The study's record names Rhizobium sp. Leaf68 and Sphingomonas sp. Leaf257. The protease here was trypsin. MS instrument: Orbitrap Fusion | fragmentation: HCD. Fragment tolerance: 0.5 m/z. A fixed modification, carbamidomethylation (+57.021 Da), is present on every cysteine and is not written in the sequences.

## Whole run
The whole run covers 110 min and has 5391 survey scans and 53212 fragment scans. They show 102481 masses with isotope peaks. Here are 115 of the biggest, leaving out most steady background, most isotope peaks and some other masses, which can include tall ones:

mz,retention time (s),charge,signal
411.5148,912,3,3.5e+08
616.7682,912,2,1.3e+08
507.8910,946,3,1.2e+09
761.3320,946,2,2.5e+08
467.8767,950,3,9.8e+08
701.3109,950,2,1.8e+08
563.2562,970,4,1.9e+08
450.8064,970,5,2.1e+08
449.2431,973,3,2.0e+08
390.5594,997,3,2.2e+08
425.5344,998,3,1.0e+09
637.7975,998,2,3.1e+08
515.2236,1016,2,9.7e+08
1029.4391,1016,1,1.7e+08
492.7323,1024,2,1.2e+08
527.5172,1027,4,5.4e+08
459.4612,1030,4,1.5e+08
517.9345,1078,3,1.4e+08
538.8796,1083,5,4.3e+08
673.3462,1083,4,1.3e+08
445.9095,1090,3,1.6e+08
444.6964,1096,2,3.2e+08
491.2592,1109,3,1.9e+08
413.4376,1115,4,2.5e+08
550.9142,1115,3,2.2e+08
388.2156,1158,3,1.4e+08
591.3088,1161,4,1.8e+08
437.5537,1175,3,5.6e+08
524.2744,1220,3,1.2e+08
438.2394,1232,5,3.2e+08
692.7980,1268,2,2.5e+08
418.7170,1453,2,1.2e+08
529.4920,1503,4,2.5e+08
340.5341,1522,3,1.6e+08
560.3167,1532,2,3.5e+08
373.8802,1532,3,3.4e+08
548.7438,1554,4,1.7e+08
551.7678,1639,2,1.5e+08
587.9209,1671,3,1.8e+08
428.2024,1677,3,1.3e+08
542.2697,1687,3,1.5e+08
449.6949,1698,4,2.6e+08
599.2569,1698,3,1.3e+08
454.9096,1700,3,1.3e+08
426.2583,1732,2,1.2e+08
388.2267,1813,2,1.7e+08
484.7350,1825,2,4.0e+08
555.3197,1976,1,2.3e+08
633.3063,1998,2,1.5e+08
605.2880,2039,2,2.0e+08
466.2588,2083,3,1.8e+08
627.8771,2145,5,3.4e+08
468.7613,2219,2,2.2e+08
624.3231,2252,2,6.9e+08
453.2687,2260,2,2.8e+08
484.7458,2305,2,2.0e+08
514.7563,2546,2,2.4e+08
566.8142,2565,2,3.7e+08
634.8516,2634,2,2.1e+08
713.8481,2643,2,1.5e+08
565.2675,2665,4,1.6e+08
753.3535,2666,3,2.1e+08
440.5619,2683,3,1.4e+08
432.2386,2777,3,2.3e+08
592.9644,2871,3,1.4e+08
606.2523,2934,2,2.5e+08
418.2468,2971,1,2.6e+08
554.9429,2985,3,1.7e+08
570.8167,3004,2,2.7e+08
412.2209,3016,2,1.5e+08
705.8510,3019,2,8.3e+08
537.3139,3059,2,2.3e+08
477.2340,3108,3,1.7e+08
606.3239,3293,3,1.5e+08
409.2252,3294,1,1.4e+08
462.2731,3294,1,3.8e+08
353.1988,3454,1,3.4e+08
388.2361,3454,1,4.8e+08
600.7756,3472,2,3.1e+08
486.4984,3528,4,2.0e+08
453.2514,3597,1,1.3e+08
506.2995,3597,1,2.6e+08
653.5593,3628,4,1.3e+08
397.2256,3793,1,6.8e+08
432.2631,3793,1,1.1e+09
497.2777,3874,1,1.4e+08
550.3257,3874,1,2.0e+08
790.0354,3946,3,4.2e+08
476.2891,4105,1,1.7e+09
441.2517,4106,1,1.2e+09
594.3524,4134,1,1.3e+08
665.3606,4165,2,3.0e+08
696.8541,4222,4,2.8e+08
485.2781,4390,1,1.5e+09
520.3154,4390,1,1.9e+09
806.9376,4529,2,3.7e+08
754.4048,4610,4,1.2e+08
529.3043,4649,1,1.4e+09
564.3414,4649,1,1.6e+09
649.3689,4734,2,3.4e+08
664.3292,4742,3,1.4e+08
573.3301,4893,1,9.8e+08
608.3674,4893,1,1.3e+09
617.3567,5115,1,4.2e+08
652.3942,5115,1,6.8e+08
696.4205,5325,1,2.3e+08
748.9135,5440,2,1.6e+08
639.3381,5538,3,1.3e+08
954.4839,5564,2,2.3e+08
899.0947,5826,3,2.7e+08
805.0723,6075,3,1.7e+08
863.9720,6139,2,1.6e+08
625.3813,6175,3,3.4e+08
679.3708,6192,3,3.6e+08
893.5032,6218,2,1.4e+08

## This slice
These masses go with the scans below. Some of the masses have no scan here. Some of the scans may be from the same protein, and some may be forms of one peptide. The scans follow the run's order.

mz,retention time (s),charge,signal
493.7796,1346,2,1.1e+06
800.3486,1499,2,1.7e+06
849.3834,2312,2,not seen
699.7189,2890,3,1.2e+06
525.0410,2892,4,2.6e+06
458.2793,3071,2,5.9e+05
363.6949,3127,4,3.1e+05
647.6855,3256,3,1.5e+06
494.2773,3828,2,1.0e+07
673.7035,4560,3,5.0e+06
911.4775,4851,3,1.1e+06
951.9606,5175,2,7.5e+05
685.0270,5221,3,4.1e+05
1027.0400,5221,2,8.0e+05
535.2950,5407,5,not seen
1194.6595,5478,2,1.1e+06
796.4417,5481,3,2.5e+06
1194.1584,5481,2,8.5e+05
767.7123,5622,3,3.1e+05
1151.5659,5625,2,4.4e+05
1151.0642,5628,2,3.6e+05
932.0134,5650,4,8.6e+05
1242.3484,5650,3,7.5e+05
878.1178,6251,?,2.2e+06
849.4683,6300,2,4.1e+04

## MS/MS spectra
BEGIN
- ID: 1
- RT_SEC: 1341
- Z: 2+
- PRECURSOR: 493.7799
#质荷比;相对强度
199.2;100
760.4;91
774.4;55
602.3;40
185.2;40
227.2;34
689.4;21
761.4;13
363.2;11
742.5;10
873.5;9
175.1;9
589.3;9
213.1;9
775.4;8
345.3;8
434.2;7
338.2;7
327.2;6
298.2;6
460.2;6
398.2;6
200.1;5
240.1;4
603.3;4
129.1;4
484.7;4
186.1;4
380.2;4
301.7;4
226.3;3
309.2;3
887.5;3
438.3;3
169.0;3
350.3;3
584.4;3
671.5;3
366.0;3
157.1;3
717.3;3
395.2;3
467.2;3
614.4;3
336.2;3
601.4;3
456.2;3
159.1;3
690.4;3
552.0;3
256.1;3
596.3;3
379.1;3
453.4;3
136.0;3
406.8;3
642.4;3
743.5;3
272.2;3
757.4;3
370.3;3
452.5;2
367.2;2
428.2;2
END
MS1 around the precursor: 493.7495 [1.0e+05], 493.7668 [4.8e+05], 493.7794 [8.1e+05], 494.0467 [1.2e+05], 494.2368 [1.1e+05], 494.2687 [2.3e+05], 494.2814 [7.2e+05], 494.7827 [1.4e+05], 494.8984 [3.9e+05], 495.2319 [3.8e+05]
Marked peaks:
y3: 363.2
y4: 434.2
y6: 602.3
y6++: 301.7
y7: 689.4
y8: 760.4
y9: 873.5
b2: 227.2
b3: 298.2
y1-H2O: 129.1
y6-H2O: 584.4
y8-H2O: 742.5
a2: 199.2
y6 isotope: 603.3
y7 isotope: 690.4
y8-H2O isotope: 743.5
y8 isotope: 761.4
First choice: IIASPAASEK (confidence 99%)
Source protein: Chitooligosaccharide deacetylase (N4G62_11105, A0ABU5LS53, Sphingomonas sanguinis)

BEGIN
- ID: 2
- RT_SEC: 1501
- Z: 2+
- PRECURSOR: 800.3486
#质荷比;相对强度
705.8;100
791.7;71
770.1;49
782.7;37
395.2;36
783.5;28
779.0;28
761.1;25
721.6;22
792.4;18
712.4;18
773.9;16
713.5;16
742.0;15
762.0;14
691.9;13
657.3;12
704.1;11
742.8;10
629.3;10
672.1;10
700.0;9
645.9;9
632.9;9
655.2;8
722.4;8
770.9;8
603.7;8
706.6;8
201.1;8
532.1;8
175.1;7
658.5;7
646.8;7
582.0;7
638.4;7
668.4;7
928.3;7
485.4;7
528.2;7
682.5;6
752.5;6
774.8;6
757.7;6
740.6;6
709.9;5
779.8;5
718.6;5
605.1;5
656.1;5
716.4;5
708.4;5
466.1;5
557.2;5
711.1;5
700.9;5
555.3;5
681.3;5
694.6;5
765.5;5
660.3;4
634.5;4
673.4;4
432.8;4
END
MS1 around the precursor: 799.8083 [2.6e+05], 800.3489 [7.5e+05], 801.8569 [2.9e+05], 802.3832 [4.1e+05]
Marked peaks: none made
First choice: no reliable match

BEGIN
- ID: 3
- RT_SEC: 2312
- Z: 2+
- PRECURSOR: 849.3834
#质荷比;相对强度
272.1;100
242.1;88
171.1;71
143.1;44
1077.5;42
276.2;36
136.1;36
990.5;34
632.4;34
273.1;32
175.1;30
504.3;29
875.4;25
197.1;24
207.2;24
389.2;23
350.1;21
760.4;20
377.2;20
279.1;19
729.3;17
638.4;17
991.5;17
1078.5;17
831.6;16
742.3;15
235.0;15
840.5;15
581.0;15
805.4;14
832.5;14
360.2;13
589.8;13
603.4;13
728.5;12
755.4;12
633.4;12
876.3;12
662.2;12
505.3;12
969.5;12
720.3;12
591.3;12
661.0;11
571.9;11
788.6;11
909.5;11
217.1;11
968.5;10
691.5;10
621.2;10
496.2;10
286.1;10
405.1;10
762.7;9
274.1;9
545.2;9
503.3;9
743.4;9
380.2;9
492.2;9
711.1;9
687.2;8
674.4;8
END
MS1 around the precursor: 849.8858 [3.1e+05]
Marked peaks: none made
First choice: unknown

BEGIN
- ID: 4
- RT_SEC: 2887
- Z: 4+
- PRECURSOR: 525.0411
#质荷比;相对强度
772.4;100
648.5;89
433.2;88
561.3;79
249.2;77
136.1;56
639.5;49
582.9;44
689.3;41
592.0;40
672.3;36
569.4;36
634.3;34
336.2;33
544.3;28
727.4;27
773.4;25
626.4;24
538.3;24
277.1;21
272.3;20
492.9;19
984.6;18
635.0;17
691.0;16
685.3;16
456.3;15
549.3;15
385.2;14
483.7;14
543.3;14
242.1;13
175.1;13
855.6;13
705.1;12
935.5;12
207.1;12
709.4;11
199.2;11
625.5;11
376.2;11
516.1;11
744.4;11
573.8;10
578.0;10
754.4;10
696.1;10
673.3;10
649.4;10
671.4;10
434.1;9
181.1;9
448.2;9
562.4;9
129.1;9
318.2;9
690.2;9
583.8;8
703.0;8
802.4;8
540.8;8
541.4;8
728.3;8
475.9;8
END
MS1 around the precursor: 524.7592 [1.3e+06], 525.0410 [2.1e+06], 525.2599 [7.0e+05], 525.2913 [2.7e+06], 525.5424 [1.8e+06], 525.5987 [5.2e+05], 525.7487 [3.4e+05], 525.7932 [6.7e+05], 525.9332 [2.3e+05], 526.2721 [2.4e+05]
Marked peaks:
y1: 175.1
y3: 376.2
y4: 433.2
y5: 561.3
y6: 689.3
y7: 802.4
b2++: 136.1
b3: 385.2
b4: 456.3
b5: 569.4
b6: 626.4
b7: 727.4
b8: 855.6
b9: 984.6
b9++: 492.9
b11++: 592.0
b12++: 648.5
b13++: 705.1
y5-H2O: 543.3
y5-NH3: 544.3
y6-NH3: 672.3
b7-H2O: 709.4
b11-H2O++: 582.9
b12-H2O++: 639.5
b13-H2O++: 696.1
a1: 129.1
a2: 242.1
y4 isotope: 434.1
y5 isotope: 562.4
y6-NH3 isotope: 673.3
y6 isotope: 690.2
b7 isotope: 728.3
First choice: RIDALGTKEPTILQQGSNR (confidence 99%)
Source protein: Protein translocase subunit SecD (secD, A0ABU5LU54, Sphingomonas sanguinis)

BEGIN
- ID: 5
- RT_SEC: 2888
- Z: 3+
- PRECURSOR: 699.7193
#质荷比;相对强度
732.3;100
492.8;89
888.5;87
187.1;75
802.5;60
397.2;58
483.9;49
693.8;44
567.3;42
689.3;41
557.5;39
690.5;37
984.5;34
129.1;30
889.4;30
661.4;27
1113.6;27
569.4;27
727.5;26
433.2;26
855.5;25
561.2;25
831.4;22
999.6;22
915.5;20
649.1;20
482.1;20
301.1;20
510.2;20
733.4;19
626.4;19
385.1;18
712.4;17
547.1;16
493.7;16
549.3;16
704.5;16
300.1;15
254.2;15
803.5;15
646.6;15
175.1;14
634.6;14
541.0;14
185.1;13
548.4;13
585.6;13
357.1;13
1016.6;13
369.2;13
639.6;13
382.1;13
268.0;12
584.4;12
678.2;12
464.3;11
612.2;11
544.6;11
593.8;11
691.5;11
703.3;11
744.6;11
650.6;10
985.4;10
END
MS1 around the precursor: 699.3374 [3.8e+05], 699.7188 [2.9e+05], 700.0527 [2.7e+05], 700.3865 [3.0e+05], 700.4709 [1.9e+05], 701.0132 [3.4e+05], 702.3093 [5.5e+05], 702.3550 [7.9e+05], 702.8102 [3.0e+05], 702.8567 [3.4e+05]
The same neutral mass as scan 4, at another charge and at about the same time. The peaks in common include scan 4's b8, b9, b9++, y1, y4, y5, y6 and y7.
Marked peaks:
y1: 175.1
y4: 433.2
y5: 561.2
y6: 689.3
y7: 802.5
y8: 915.5
y9: 1016.6
y10: 1113.6
y10++: 557.5
b3: 385.1
b5: 569.4
b6: 626.4
b8: 855.5
b9: 984.5
b9++: 492.8
b9-H2O++: 483.9
b12-H2O++: 639.6
a1: 129.1
b7 or y13-H2O++: 727.5
precursor-H2O+++: 693.8
y7 isotope: 803.5
b9 isotope: 985.4
First choice: RIDALGTKEPTILQQGSNR (confidence 99%)
Source protein: Protein translocase subunit SecD (secD, A0ABU5LU54, Sphingomonas sanguinis)

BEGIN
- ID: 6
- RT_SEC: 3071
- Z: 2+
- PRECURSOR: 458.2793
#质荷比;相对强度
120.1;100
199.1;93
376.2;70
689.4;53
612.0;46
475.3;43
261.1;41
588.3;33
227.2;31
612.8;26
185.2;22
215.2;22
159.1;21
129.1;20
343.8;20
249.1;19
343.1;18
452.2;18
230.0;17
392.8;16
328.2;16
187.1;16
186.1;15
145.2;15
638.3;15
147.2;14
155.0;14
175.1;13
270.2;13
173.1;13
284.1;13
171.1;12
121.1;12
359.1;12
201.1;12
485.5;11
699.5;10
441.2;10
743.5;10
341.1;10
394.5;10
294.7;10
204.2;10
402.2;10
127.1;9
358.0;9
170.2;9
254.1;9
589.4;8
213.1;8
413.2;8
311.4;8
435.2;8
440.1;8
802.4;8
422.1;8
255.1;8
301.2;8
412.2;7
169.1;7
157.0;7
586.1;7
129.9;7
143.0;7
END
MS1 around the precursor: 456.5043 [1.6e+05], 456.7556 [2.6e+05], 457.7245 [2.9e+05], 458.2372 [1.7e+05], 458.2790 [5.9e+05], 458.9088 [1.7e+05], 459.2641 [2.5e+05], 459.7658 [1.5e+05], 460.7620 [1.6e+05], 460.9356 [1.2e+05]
Marked peaks:
y1: 147.2
y2: 204.2
y3: 261.1
y4: 376.2
y5: 475.3
y6: 588.3
y6++: 294.7
y7: 689.4
y8: 802.4
b2: 227.2
b3: 328.2
b4: 441.2
y1-H2O: 129.1
y2-NH3: 187.1
y4-NH3: 359.1
a2: 199.1
y6 isotope: 589.4
First choice: LLTLVN(deam)GGK (confidence 99%)
Source protein: Chitooligosaccharide deacetylase (N4G62_11105, A0ABU5LS53, Sphingomonas sanguinis)

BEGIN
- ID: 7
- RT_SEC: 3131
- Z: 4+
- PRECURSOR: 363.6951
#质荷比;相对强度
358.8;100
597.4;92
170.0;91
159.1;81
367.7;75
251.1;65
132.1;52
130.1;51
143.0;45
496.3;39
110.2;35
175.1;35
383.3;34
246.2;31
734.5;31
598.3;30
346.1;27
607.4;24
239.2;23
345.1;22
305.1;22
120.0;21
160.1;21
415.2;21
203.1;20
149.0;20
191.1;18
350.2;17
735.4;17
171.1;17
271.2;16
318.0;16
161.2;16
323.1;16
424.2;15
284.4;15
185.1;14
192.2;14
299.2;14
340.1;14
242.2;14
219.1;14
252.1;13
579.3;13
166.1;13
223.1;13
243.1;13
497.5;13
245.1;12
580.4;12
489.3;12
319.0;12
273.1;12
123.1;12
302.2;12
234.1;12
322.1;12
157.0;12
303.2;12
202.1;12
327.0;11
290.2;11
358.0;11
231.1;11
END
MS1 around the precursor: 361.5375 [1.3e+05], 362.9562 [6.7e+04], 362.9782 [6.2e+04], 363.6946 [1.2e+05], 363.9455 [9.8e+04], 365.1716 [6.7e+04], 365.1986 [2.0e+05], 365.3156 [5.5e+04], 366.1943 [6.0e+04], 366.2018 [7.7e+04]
Marked peaks:
y1: 175.1
y2: 246.2
y3: 383.3
y4: 496.3
y5: 597.4
y6: 734.5
y6++: 367.7
y7++: 424.2
y5-H2O: 579.3
immonium H: 110.2
immonium W: 159.1
y4 isotope: 497.5
y5 isotope: 598.3
y6 isotope: 735.4
First choice: WTSMVLHTLHAR (confidence 98%)
Source protein: Helix-turn-helix transcriptional regulator (N4G62_12675, A0ABU5LSH0, Sphingomonas sanguinis)

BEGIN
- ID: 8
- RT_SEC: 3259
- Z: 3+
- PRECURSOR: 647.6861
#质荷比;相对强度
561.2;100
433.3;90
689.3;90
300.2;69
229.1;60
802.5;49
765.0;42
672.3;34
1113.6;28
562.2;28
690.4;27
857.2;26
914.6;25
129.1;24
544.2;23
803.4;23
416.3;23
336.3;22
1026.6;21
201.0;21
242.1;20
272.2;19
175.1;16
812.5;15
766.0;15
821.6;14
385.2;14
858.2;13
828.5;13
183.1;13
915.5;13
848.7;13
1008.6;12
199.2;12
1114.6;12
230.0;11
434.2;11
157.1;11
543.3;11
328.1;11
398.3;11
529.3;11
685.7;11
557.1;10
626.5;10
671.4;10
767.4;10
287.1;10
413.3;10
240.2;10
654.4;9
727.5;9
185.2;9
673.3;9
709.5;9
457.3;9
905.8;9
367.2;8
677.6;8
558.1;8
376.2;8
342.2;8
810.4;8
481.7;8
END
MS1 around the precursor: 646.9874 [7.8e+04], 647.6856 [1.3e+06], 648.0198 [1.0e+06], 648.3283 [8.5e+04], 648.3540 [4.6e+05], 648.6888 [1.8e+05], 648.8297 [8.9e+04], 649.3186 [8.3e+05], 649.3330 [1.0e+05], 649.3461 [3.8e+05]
Compared with scan 4, this peptide measures about 156.10 Da lighter. Shared peaks include that scan's y1, y3, y4, y5, y6 and y7. Moved by the same mass: that scan's b3 to 229.1 (b2 here), b4 to 300.2 (b3 here), b5 to 413.3 (b4 here), b9 to 828.5 (b8 here).
Marked peaks:
y1: 175.1
y3: 376.2
y4: 433.3
y5: 561.2
y6: 689.3
y7: 802.5
y8: 915.5
y10: 1113.6
y14++: 765.0
y15++: 821.6
y16++: 857.2
y17++: 914.6
b2: 229.1
b3: 300.2
b4: 413.3
b8: 828.5
b10: 1026.6
y1-H2O: 157.1
y5-NH3: 544.2
y6-NH3: 672.3
b8-H2O: 810.4
b10-H2O: 1008.6
a2: 201.0
a4: 385.2
a3 or y2-NH3: 272.2
y5-H2O or a6: 543.3
y4 isotope: 434.2
y5 isotope: 562.2
y6-NH3 isotope: 673.3
y6 isotope: 690.4
y7 isotope: 803.4
y10 isotope: 1114.6
First choice: IDALGTKEPTILQQGSNR (confidence 99%)
Source protein: Protein translocase subunit SecD (secD, A0ABU5LU54, Sphingomonas sanguinis)

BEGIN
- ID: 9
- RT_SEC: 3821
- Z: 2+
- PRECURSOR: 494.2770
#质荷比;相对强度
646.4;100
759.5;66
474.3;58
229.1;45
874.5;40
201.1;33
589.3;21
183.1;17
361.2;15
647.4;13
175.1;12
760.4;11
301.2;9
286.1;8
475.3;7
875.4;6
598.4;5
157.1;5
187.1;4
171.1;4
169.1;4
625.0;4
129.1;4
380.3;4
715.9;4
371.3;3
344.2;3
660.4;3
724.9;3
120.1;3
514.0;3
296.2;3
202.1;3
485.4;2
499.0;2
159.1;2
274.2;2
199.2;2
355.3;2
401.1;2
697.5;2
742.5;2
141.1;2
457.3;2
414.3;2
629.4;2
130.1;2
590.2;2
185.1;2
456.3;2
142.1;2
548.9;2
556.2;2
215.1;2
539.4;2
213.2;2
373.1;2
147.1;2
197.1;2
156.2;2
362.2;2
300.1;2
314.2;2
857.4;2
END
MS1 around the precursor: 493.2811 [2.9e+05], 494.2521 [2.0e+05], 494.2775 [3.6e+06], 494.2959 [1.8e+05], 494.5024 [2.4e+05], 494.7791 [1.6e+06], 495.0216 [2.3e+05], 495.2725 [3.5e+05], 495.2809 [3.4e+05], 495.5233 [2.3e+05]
Marked peaks:
y1: 175.1
y2: 274.2
y3: 361.2
y4: 474.3
y5: 589.3
y6: 646.4
y7: 759.5
y7++: 380.3
y8: 874.5
b2: 229.1
y1-H2O: 157.1
y3-NH3: 344.2
y4-NH3: 457.3
y6-NH3: 629.4
a2: 201.1
precursor-H2O++: 485.4
y3 isotope: 362.2
y4 isotope: 475.3
y5 isotope: 590.2
y6 isotope: 647.4
y7 isotope: 760.4
y8 isotope: 875.4
First choice: IDIGDISVR (confidence 99%)
Source protein: Protein translocase subunit SecD (secD, A0ABU5LU54, Sphingomonas sanguinis)

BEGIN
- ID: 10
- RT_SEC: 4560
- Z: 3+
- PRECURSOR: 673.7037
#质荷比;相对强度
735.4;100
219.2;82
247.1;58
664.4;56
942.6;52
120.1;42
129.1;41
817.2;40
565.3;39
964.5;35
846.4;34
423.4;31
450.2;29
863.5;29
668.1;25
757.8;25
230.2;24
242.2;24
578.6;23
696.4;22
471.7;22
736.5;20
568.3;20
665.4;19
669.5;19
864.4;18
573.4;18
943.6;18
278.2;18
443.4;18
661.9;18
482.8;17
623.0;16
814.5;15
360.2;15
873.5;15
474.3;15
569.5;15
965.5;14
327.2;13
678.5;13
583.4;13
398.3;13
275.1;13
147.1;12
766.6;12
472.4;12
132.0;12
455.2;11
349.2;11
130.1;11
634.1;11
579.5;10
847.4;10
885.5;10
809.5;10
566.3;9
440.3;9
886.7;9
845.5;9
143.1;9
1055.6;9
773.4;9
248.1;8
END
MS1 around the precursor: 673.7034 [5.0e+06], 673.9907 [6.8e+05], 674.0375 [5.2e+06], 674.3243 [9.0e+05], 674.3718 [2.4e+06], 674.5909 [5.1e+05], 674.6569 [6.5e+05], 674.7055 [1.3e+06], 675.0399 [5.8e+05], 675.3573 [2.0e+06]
Marked peaks:
y1: 147.1
y2: 278.2
y3: 349.2
y4: 450.2
y5: 565.3
y6: 664.4
y7: 735.4
y8: 863.5
y9: 964.5
y9++: 482.8
y15++: 766.6
b2: 247.1
b3: 360.2
b7: 814.5
b8: 885.5
b8++: 443.4
b9: 942.6
b9++: 471.7
b10: 1055.6
b13++: 678.5
y1-H2O: 129.1
y8-H2O: 845.5
y8-NH3: 846.4
b12-H2O++: 634.1
a2: 219.2
b13-H2O++ or b6-NH3: 669.5
immonium F: 120.1
y5 isotope: 566.3
y6 isotope: 665.4
y7 isotope: 736.5
y8-NH3 isotope: 847.4
y8 isotope: 864.4
b9 isotope: 943.6
y9 isotope: 965.5
First choice: FVLKPTQAGLTQAVDTAMK (confidence 99%)
Source protein: Protein translocase subunit SecD (secD, A0ABU5LU54, Sphingomonas sanguinis)

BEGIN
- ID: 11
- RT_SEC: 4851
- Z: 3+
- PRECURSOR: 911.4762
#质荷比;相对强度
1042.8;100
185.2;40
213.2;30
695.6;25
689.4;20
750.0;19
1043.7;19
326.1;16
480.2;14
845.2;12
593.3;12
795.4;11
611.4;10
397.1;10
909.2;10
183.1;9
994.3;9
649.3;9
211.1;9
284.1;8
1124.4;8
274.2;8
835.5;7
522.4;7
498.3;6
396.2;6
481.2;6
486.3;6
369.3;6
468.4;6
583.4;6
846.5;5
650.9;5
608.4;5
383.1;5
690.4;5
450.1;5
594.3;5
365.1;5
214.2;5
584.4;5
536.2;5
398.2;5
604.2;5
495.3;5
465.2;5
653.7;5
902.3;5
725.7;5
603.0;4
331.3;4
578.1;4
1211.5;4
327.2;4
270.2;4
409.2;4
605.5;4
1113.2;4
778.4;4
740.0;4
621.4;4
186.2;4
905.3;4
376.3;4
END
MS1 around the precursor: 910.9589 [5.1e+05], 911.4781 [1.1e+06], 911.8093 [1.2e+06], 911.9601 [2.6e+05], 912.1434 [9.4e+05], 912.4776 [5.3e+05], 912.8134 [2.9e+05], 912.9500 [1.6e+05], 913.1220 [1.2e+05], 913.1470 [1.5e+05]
Marked peaks:
y2: 274.2
y7: 689.4
y13++: 653.7
y16++: 795.4
y17++: 845.2
y18++: 909.2
y20++: 994.3
y21++: 1042.8
y21+++: 695.6
y22++: 1124.4
y22+++: 750.0
b2: 213.2
b3: 284.1
b5: 486.3
b6: 649.3
a2: 185.2
y7 isotope: 690.4
First choice: VLASDYPGLQVIVADDGSKDGTSAVVR (confidence 90%)
Source protein: Chitooligosaccharide deacetylase (N4G62_11105, A0ABU5LS53, Sphingomonas sanguinis)

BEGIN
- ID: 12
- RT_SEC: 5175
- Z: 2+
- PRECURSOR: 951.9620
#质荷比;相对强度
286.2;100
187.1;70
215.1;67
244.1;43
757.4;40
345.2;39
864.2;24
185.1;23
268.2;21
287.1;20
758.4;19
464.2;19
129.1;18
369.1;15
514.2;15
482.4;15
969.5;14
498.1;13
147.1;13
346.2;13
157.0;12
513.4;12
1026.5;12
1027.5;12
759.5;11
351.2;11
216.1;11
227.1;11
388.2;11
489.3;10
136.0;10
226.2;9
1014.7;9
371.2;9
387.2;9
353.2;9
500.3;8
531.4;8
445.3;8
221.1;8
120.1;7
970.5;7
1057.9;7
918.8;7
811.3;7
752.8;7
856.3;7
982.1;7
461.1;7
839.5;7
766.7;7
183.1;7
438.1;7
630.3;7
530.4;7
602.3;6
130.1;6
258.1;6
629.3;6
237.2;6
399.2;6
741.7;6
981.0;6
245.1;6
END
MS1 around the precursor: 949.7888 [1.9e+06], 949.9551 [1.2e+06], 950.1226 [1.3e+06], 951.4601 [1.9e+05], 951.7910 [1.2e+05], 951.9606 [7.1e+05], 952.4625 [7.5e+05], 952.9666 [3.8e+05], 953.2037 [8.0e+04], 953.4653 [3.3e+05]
Marked peaks:
y1: 147.1
y2: 244.1
y3: 345.2
y4: 531.4
y6: 757.4
y8: 969.5
y9: 1026.5
y13++: 752.8
b2: 215.1
b3: 286.2
b4: 399.2
b5: 500.3
y1-H2O: 129.1
y2-H2O: 226.2
y2-NH3: 227.1
b3-H2O: 268.2
b5-H2O: 482.4
b6-H2O: 629.3
b6-NH3: 630.3
a2: 187.1
a3: 258.1
a4: 371.2
y4-NH3 or y9++: 514.2
immonium F: 120.1
y6 isotope: 758.4
y8 isotope: 970.5
First choice: TIALTFDDGPDPEWTPK (confidence 99%)
Source protein: Chitooligosaccharide deacetylase (N4G62_11105, A0ABU5LS53, Sphingomonas sanguinis)

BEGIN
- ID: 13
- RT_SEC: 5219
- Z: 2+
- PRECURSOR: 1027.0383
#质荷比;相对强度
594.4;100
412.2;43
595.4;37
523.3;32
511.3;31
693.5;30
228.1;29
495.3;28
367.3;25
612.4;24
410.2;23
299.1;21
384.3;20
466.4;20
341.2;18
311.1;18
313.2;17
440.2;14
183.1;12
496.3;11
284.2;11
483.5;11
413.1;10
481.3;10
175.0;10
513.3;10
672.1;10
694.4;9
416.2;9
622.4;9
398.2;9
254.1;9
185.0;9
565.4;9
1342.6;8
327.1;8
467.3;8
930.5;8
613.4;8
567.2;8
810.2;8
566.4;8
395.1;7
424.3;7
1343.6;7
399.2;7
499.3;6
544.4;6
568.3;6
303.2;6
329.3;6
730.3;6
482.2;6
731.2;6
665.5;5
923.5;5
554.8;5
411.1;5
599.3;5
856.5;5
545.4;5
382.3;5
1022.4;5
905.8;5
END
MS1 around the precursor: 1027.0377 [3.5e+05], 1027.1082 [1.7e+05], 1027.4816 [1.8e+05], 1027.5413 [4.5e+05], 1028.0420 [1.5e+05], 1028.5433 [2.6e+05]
Marked peaks:
y1: 175.0
y2: 303.2
y3: 416.2
y4: 544.4
y5: 730.3
y7: 930.5
y11: 1342.6
y11++: 672.1
b3: 228.1
b4: 341.2
b5: 412.2
b6: 511.3
b7: 612.4
y3-H2O: 398.2
b7-H2O: 594.4
b8-H2O: 693.5
a4: 313.2
a5: 384.3
b5 isotope: 413.1
b7-H2O isotope: 595.4
b7 isotope: 613.4
b8-H2O isotope: 694.4
y11 isotope: 1343.6
First choice: GAVLAVTVPAEDEAWQLQR (confidence 99%)
Source protein: a variant or close relative of Chitooligosaccharide deacetylase (N4G62_11105, A0ABU5LS53, Sphingomonas sanguinis)

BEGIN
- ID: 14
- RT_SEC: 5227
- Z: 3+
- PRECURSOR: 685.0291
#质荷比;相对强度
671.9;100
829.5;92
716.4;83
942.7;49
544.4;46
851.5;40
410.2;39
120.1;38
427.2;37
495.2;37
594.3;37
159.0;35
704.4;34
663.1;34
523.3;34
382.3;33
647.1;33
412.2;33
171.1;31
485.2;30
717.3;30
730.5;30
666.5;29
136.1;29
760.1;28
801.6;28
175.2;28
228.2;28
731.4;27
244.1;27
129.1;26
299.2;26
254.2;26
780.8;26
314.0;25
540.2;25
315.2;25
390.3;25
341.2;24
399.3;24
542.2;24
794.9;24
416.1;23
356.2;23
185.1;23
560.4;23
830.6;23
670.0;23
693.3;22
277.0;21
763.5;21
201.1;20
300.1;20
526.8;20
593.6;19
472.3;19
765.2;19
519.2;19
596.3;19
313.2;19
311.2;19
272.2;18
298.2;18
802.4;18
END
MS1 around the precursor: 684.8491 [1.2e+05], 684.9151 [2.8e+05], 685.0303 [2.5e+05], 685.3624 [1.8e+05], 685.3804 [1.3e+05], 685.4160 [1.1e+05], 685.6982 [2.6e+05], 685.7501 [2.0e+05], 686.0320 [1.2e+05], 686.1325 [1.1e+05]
Same neutral mass as scan 13, in a different charge state and at about the same time. Recurring here: that scan's b3, b4, b5, y1, y3, y4, y5 and y11++.
Marked peaks:
y1: 175.2
y3: 416.1
y4: 544.4
y5: 730.5
y6: 801.6
y8++: 523.3
y11++: 671.9
b2: 129.1
b3: 228.2
b4: 341.2
b5: 412.2
y3-NH3: 399.3
immonium W: 159.0
y6 isotope: 802.4
First choice: GAVLAVTVPAEDEAWQLQR (confidence 99%)
Source protein: a variant or close relative of Chitooligosaccharide deacetylase (N4G62_11105, A0ABU5LS53, Sphingomonas sanguinis)

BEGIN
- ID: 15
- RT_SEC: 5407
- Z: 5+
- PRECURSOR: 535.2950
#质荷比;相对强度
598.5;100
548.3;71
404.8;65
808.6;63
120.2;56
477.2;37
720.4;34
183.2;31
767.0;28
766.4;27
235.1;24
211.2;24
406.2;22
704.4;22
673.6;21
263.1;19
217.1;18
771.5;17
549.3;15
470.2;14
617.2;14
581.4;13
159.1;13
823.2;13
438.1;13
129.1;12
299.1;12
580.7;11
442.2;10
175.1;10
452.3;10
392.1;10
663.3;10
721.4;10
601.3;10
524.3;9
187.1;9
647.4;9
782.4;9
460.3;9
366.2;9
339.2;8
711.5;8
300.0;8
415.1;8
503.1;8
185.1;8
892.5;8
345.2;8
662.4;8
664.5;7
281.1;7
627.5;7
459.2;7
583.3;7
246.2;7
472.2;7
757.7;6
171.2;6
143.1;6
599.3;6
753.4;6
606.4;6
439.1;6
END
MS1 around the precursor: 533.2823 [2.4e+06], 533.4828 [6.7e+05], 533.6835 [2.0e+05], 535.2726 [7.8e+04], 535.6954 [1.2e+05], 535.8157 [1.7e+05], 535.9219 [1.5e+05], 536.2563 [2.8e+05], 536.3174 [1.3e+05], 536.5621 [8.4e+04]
Marked peaks:
y1: 175.1
y7++: 460.3
y8++: 524.3
y11++: 673.6
y13++: 766.4
y14++: 823.2
b3: 366.2
b7++ or y6++: 392.1
y6 or b7: 782.4
immonium F: 120.2
First choice: EHVPATFFVIGENALQHPQLLRR (confidence 75%); else none of these (confidence 25%)
Source protein: Chitooligosaccharide deacetylase (N4G62_11105, A0ABU5LS53, Sphingomonas sanguinis), if the peptide is right

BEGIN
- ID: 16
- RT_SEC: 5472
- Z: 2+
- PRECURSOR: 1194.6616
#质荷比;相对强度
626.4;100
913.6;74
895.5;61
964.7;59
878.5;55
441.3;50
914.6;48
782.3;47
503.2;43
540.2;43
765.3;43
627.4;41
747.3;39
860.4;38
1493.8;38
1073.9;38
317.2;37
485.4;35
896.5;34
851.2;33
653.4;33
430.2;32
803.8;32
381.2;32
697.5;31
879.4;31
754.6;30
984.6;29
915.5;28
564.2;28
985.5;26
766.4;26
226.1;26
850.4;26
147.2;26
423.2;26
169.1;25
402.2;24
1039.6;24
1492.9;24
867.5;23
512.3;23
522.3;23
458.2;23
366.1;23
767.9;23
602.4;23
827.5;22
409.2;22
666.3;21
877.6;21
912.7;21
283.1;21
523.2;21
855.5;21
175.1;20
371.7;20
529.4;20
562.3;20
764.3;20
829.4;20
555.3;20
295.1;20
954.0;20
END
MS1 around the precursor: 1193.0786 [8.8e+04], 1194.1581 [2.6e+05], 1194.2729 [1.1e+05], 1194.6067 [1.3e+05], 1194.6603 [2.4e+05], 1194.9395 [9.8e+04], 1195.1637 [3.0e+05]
Marked peaks:
y1: 147.2
y3: 317.2
y4: 430.2
y5: 529.4
y6: 626.4
y7: 697.5
y8: 754.6
y10: 964.7
y15: 1492.9
y16++: 803.8
b7: 555.3
b9: 782.3
b10: 895.5
y5-NH3: 512.3
b3-NH3: 226.1
b8-NH3: 666.3
b9-H2O: 764.3
b9-NH3: 765.3
b10-H2O: 877.6
b10-NH3: 878.5
a10 or y9: 867.5
y6 isotope: 627.4
b9-NH3 isotope: 766.4
b10-NH3 isotope: 879.4
b10 isotope: 896.5
First choice: GNAPAGSQVLPYPGNPLGAPVIAVK selected as M+1 (confidence 95%)
Source protein: Protein translocase subunit SecD (secD, A0ABU5LU54, Sphingomonas sanguinis)

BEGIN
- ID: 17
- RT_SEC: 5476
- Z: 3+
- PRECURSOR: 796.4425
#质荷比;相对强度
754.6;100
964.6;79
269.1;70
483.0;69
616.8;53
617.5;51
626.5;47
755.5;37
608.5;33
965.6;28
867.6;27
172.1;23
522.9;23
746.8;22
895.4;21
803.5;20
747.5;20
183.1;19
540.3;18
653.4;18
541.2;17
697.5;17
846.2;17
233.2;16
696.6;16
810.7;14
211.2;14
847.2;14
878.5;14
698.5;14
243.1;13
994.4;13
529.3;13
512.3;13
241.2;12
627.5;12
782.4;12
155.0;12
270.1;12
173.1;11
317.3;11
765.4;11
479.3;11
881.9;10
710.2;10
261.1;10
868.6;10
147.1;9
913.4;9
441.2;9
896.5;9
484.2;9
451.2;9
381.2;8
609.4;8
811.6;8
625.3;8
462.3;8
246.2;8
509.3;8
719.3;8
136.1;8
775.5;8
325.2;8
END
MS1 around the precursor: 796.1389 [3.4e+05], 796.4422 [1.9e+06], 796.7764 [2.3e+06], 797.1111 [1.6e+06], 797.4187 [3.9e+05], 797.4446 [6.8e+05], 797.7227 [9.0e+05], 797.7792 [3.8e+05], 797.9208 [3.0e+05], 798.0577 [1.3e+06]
Marked peaks:
y1: 147.1
y2: 246.2
y3: 317.3
y5: 529.3
y6: 626.5
y7: 697.5
y8: 754.6
y9: 867.6
y10: 964.6
y10++: 483.0
y13++: 616.8
y15++: 746.8
y16++: 803.5
b2: 172.1
b3: 243.1
b9: 782.4
b10: 895.4
b18++: 846.2
b19++: 881.9
b2-NH3: 155.0
b6-NH3: 451.2
b9-NH3: 765.4
immonium Y: 136.1
y6 isotope: 627.5
y8 isotope: 755.5
y9 isotope: 868.6
b10 isotope: 896.5
y10 isotope: 965.6
First choice: GNAPAGSQVLPYPGNPLGAPVIAVK (confidence 99%)
Source protein: Protein translocase subunit SecD (secD, A0ABU5LU54, Sphingomonas sanguinis)

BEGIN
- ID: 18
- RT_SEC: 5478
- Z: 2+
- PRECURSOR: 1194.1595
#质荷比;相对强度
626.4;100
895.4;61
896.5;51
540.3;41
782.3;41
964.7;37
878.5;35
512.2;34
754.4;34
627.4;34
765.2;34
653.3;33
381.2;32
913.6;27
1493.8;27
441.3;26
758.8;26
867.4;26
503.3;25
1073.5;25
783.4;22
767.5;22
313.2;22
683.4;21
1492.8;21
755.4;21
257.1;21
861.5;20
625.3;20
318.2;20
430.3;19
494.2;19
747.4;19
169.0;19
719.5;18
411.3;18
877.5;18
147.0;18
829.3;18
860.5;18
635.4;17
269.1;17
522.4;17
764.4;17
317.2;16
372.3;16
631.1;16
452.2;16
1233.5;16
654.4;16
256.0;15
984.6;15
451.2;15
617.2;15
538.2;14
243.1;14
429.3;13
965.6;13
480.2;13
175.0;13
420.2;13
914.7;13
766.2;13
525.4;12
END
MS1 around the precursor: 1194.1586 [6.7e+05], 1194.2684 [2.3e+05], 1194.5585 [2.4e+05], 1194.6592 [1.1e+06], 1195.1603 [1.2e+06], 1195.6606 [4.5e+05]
Same neutral mass as scan 17, at another charge and at about the same time. The peaks in common include scan 17's b3, b9, b10, y1, y3, y6, y8 and y10.
Marked peaks:
y1: 147.0
y3: 317.2
y4: 430.3
y6: 626.4
y8: 754.4
y10: 964.7
y15: 1492.8
b3: 243.1
b5: 411.3
b8: 683.4
b9: 782.3
b10: 895.4
b6-NH3: 451.2
b7-NH3: 538.2
b9-H2O: 764.4
b9-NH3: 765.2
b10-H2O: 877.5
b10-NH3: 878.5
y9 or a10: 867.4
y6 isotope: 627.4
y8 isotope: 755.4
b9-NH3 isotope: 766.2
b9 isotope: 783.4
y10 isotope: 965.6
First choice: GNAPAGSQVLPYPGNPLGAPVIAVK (confidence 99%)
Source protein: Protein translocase subunit SecD (secD, A0ABU5LU54, Sphingomonas sanguinis)

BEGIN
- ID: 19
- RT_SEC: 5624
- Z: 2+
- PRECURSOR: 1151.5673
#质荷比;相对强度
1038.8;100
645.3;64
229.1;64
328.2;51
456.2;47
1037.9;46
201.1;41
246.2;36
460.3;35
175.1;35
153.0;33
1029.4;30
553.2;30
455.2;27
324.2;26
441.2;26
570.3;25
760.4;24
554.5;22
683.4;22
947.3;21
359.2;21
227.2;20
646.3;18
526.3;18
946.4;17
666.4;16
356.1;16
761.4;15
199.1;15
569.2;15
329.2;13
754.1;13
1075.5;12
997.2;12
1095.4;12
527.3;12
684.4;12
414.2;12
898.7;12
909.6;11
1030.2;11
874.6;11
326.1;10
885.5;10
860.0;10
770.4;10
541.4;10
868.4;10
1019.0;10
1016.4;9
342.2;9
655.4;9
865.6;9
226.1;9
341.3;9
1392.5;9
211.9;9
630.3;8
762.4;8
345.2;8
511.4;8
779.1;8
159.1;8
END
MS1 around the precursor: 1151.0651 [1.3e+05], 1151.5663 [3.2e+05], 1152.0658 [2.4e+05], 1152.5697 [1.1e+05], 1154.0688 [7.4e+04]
Marked peaks:
y1: 175.1
y2: 246.2
y3: 359.2
y4: 460.3
y6: 645.3
y7: 760.4
y8: 946.4
y9: 1075.5
y12: 1392.5
y15++: 874.6
y18++: 1037.9
b2: 227.2
b3: 324.2
b4: 455.2
b8: 909.6
y2-NH3: 229.1
y3-H2O: 341.3
y3-NH3: 342.2
y5-H2O: 570.3
a2: 199.1
a5: 526.3
immonium W: 159.1
y6 isotope: 646.3
y7 isotope: 761.4
First choice: LLPMVQNLSDDEWDGQTIAR selected as M+1 (confidence 99%)
Source protein: Chitooligosaccharide deacetylase (N4G62_11105, A0ABU5LS53, Sphingomonas sanguinis)

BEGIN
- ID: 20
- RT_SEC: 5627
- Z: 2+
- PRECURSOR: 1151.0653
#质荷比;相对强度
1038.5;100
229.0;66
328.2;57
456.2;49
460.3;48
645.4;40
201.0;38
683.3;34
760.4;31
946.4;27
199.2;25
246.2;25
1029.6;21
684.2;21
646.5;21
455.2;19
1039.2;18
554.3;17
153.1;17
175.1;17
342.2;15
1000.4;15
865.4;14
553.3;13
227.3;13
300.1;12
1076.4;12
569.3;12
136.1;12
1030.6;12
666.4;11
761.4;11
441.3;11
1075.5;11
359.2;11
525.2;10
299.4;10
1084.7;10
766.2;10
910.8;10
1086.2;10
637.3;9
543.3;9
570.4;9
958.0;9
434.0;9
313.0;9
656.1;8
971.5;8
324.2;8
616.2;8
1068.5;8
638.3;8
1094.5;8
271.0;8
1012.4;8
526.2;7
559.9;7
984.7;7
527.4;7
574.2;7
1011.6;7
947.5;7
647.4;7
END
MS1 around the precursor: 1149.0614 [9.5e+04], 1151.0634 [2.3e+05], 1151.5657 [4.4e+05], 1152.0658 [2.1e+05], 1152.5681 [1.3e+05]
Marked peaks:
y1: 175.1
y2: 246.2
y3: 359.2
y4: 460.3
y6: 645.4
y7: 760.4
y8: 946.4
y9: 1075.5
b2: 227.3
b3: 324.2
b4: 455.2
b5: 554.3
a2: 199.2
y6 isotope: 646.5
y7 isotope: 761.4
y8 isotope: 947.5
First choice: LLPMVQNLSDDEWDGQTIAR (confidence 99%)
Source protein: Chitooligosaccharide deacetylase (N4G62_11105, A0ABU5LS53, Sphingomonas sanguinis)

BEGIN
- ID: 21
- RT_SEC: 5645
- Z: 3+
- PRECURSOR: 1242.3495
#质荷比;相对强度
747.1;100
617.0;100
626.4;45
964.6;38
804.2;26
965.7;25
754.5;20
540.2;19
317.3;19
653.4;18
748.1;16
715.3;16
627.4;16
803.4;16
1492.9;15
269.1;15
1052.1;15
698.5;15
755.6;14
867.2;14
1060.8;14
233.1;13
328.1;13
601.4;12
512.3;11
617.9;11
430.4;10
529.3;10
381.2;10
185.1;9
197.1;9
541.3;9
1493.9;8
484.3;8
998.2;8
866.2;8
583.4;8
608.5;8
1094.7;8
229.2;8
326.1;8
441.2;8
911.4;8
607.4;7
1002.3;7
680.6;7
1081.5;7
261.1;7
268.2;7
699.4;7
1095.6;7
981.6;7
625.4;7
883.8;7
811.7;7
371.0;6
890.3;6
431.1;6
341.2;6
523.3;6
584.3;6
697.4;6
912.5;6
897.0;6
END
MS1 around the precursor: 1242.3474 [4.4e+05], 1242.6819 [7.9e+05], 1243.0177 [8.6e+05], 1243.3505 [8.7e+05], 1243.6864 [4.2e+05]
Marked peaks: none made
First choice: unidentified

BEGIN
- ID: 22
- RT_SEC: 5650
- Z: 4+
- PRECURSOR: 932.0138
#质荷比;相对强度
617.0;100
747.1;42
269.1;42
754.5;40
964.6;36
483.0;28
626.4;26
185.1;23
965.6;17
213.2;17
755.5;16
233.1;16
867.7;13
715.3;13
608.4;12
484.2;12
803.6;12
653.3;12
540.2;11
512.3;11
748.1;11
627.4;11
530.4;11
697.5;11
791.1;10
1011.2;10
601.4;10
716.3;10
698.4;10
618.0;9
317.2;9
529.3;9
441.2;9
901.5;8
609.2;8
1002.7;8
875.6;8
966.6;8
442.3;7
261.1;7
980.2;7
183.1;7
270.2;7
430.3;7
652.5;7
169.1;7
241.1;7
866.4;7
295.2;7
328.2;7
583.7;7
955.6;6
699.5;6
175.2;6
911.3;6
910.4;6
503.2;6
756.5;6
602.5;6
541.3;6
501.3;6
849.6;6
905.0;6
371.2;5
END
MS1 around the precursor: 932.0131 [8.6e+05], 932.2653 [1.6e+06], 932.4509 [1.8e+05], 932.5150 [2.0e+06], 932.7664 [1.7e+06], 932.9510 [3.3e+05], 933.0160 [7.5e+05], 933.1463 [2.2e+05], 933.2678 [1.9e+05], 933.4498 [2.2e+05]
Marked peaks: none made
First choice: no reliable match

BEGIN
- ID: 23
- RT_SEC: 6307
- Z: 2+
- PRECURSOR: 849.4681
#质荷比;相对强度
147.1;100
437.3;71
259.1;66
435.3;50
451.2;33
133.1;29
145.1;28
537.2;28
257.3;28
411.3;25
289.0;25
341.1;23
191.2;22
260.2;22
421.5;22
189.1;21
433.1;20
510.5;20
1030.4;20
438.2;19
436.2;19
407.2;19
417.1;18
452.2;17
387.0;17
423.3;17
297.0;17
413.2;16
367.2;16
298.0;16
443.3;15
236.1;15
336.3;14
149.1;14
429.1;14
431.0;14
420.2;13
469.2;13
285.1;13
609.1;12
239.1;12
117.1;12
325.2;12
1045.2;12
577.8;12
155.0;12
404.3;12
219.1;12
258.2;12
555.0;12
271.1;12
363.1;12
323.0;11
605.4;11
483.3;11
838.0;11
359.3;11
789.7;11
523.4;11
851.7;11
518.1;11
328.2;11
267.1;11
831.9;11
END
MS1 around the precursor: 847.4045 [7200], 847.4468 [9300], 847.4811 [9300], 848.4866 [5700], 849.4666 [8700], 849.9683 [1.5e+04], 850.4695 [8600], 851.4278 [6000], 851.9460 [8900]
Marked peaks: none made
First choice: no reliable match

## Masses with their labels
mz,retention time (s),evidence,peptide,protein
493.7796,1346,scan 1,IIASPAASEK,Chitooligosaccharide deacetylase (A0ABU5LS53)
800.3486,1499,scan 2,not assigned,-
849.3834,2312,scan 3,not assigned,-
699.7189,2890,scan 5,RIDALGTKEPTILQQGSNR,secD
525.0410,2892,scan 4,RIDALGTKEPTILQQGSNR,secD
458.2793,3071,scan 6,LLTLVN(deam)GGK,Chitooligosaccharide deacetylase (A0ABU5LS53)
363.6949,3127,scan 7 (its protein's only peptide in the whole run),WTSMVLHTLHAR,Helix-turn-helix transcriptional regulator (A0ABU5LSH0) (rests on one peptide)
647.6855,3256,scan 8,IDALGTKEPTILQQGSNR,secD
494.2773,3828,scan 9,IDIGDISVR,secD
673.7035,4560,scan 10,FVLKPTQAGLTQAVDTAMK,secD
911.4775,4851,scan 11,VLASDYPGLQVIVADDGSKDGTSAVVR,Chitooligosaccharide deacetylase (A0ABU5LS53)
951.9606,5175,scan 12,TIALTFDDGPDPEWTPK,Chitooligosaccharide deacetylase (A0ABU5LS53)
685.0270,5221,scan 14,GAVLAVTVPAEDEAWQLQR,a variant or close relative of Chitooligosaccharide deacetylase (A0ABU5LS53)
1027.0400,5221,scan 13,GAVLAVTVPAEDEAWQLQR,a variant or close relative of Chitooligosaccharide deacetylase (A0ABU5LS53)
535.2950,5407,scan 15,EHVPATFFVIGENALQHPQLLRR (uncertain),"Chitooligosaccharide deacetylase (A0ABU5LS53), if the peptide is right"
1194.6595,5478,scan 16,GNAPAGSQVLPYPGNPLGAPVIAVK selected as M+1,secD
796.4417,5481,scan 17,GNAPAGSQVLPYPGNPLGAPVIAVK,secD
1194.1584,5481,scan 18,GNAPAGSQVLPYPGNPLGAPVIAVK,secD
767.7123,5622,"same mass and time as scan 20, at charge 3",LLPMVQNLSDDEWDGQTIAR,Chitooligosaccharide deacetylase (A0ABU5LS53)
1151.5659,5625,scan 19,LLPMVQNLSDDEWDGQTIAR selected as M+1,Chitooligosaccharide deacetylase (A0ABU5LS53)
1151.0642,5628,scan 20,LLPMVQNLSDDEWDGQTIAR,Chitooligosaccharide deacetylase (A0ABU5LS53)
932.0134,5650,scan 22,not assigned,-
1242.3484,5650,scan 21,not assigned,-
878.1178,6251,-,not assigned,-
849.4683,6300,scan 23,not assigned,-

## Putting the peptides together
- Scans 1, 6, 11, 12, 13, 14, 19 and 20: 6 peptides of Chitooligosaccharide deacetylase (N4G62_11105, A0ABU5LS53, Sphingomonas sanguinis) or of its close relatives. Scan 15 may belong here too.
- Scans 4, 5, 8, 9, 10, 16, 17 and 18: 5 peptides of Protein translocase subunit SecD (secD, A0ABU5LU54, Sphingomonas sanguinis). These scans cover residues 88-96, 143-161, 170-188 and 229-253 of its 534 residues.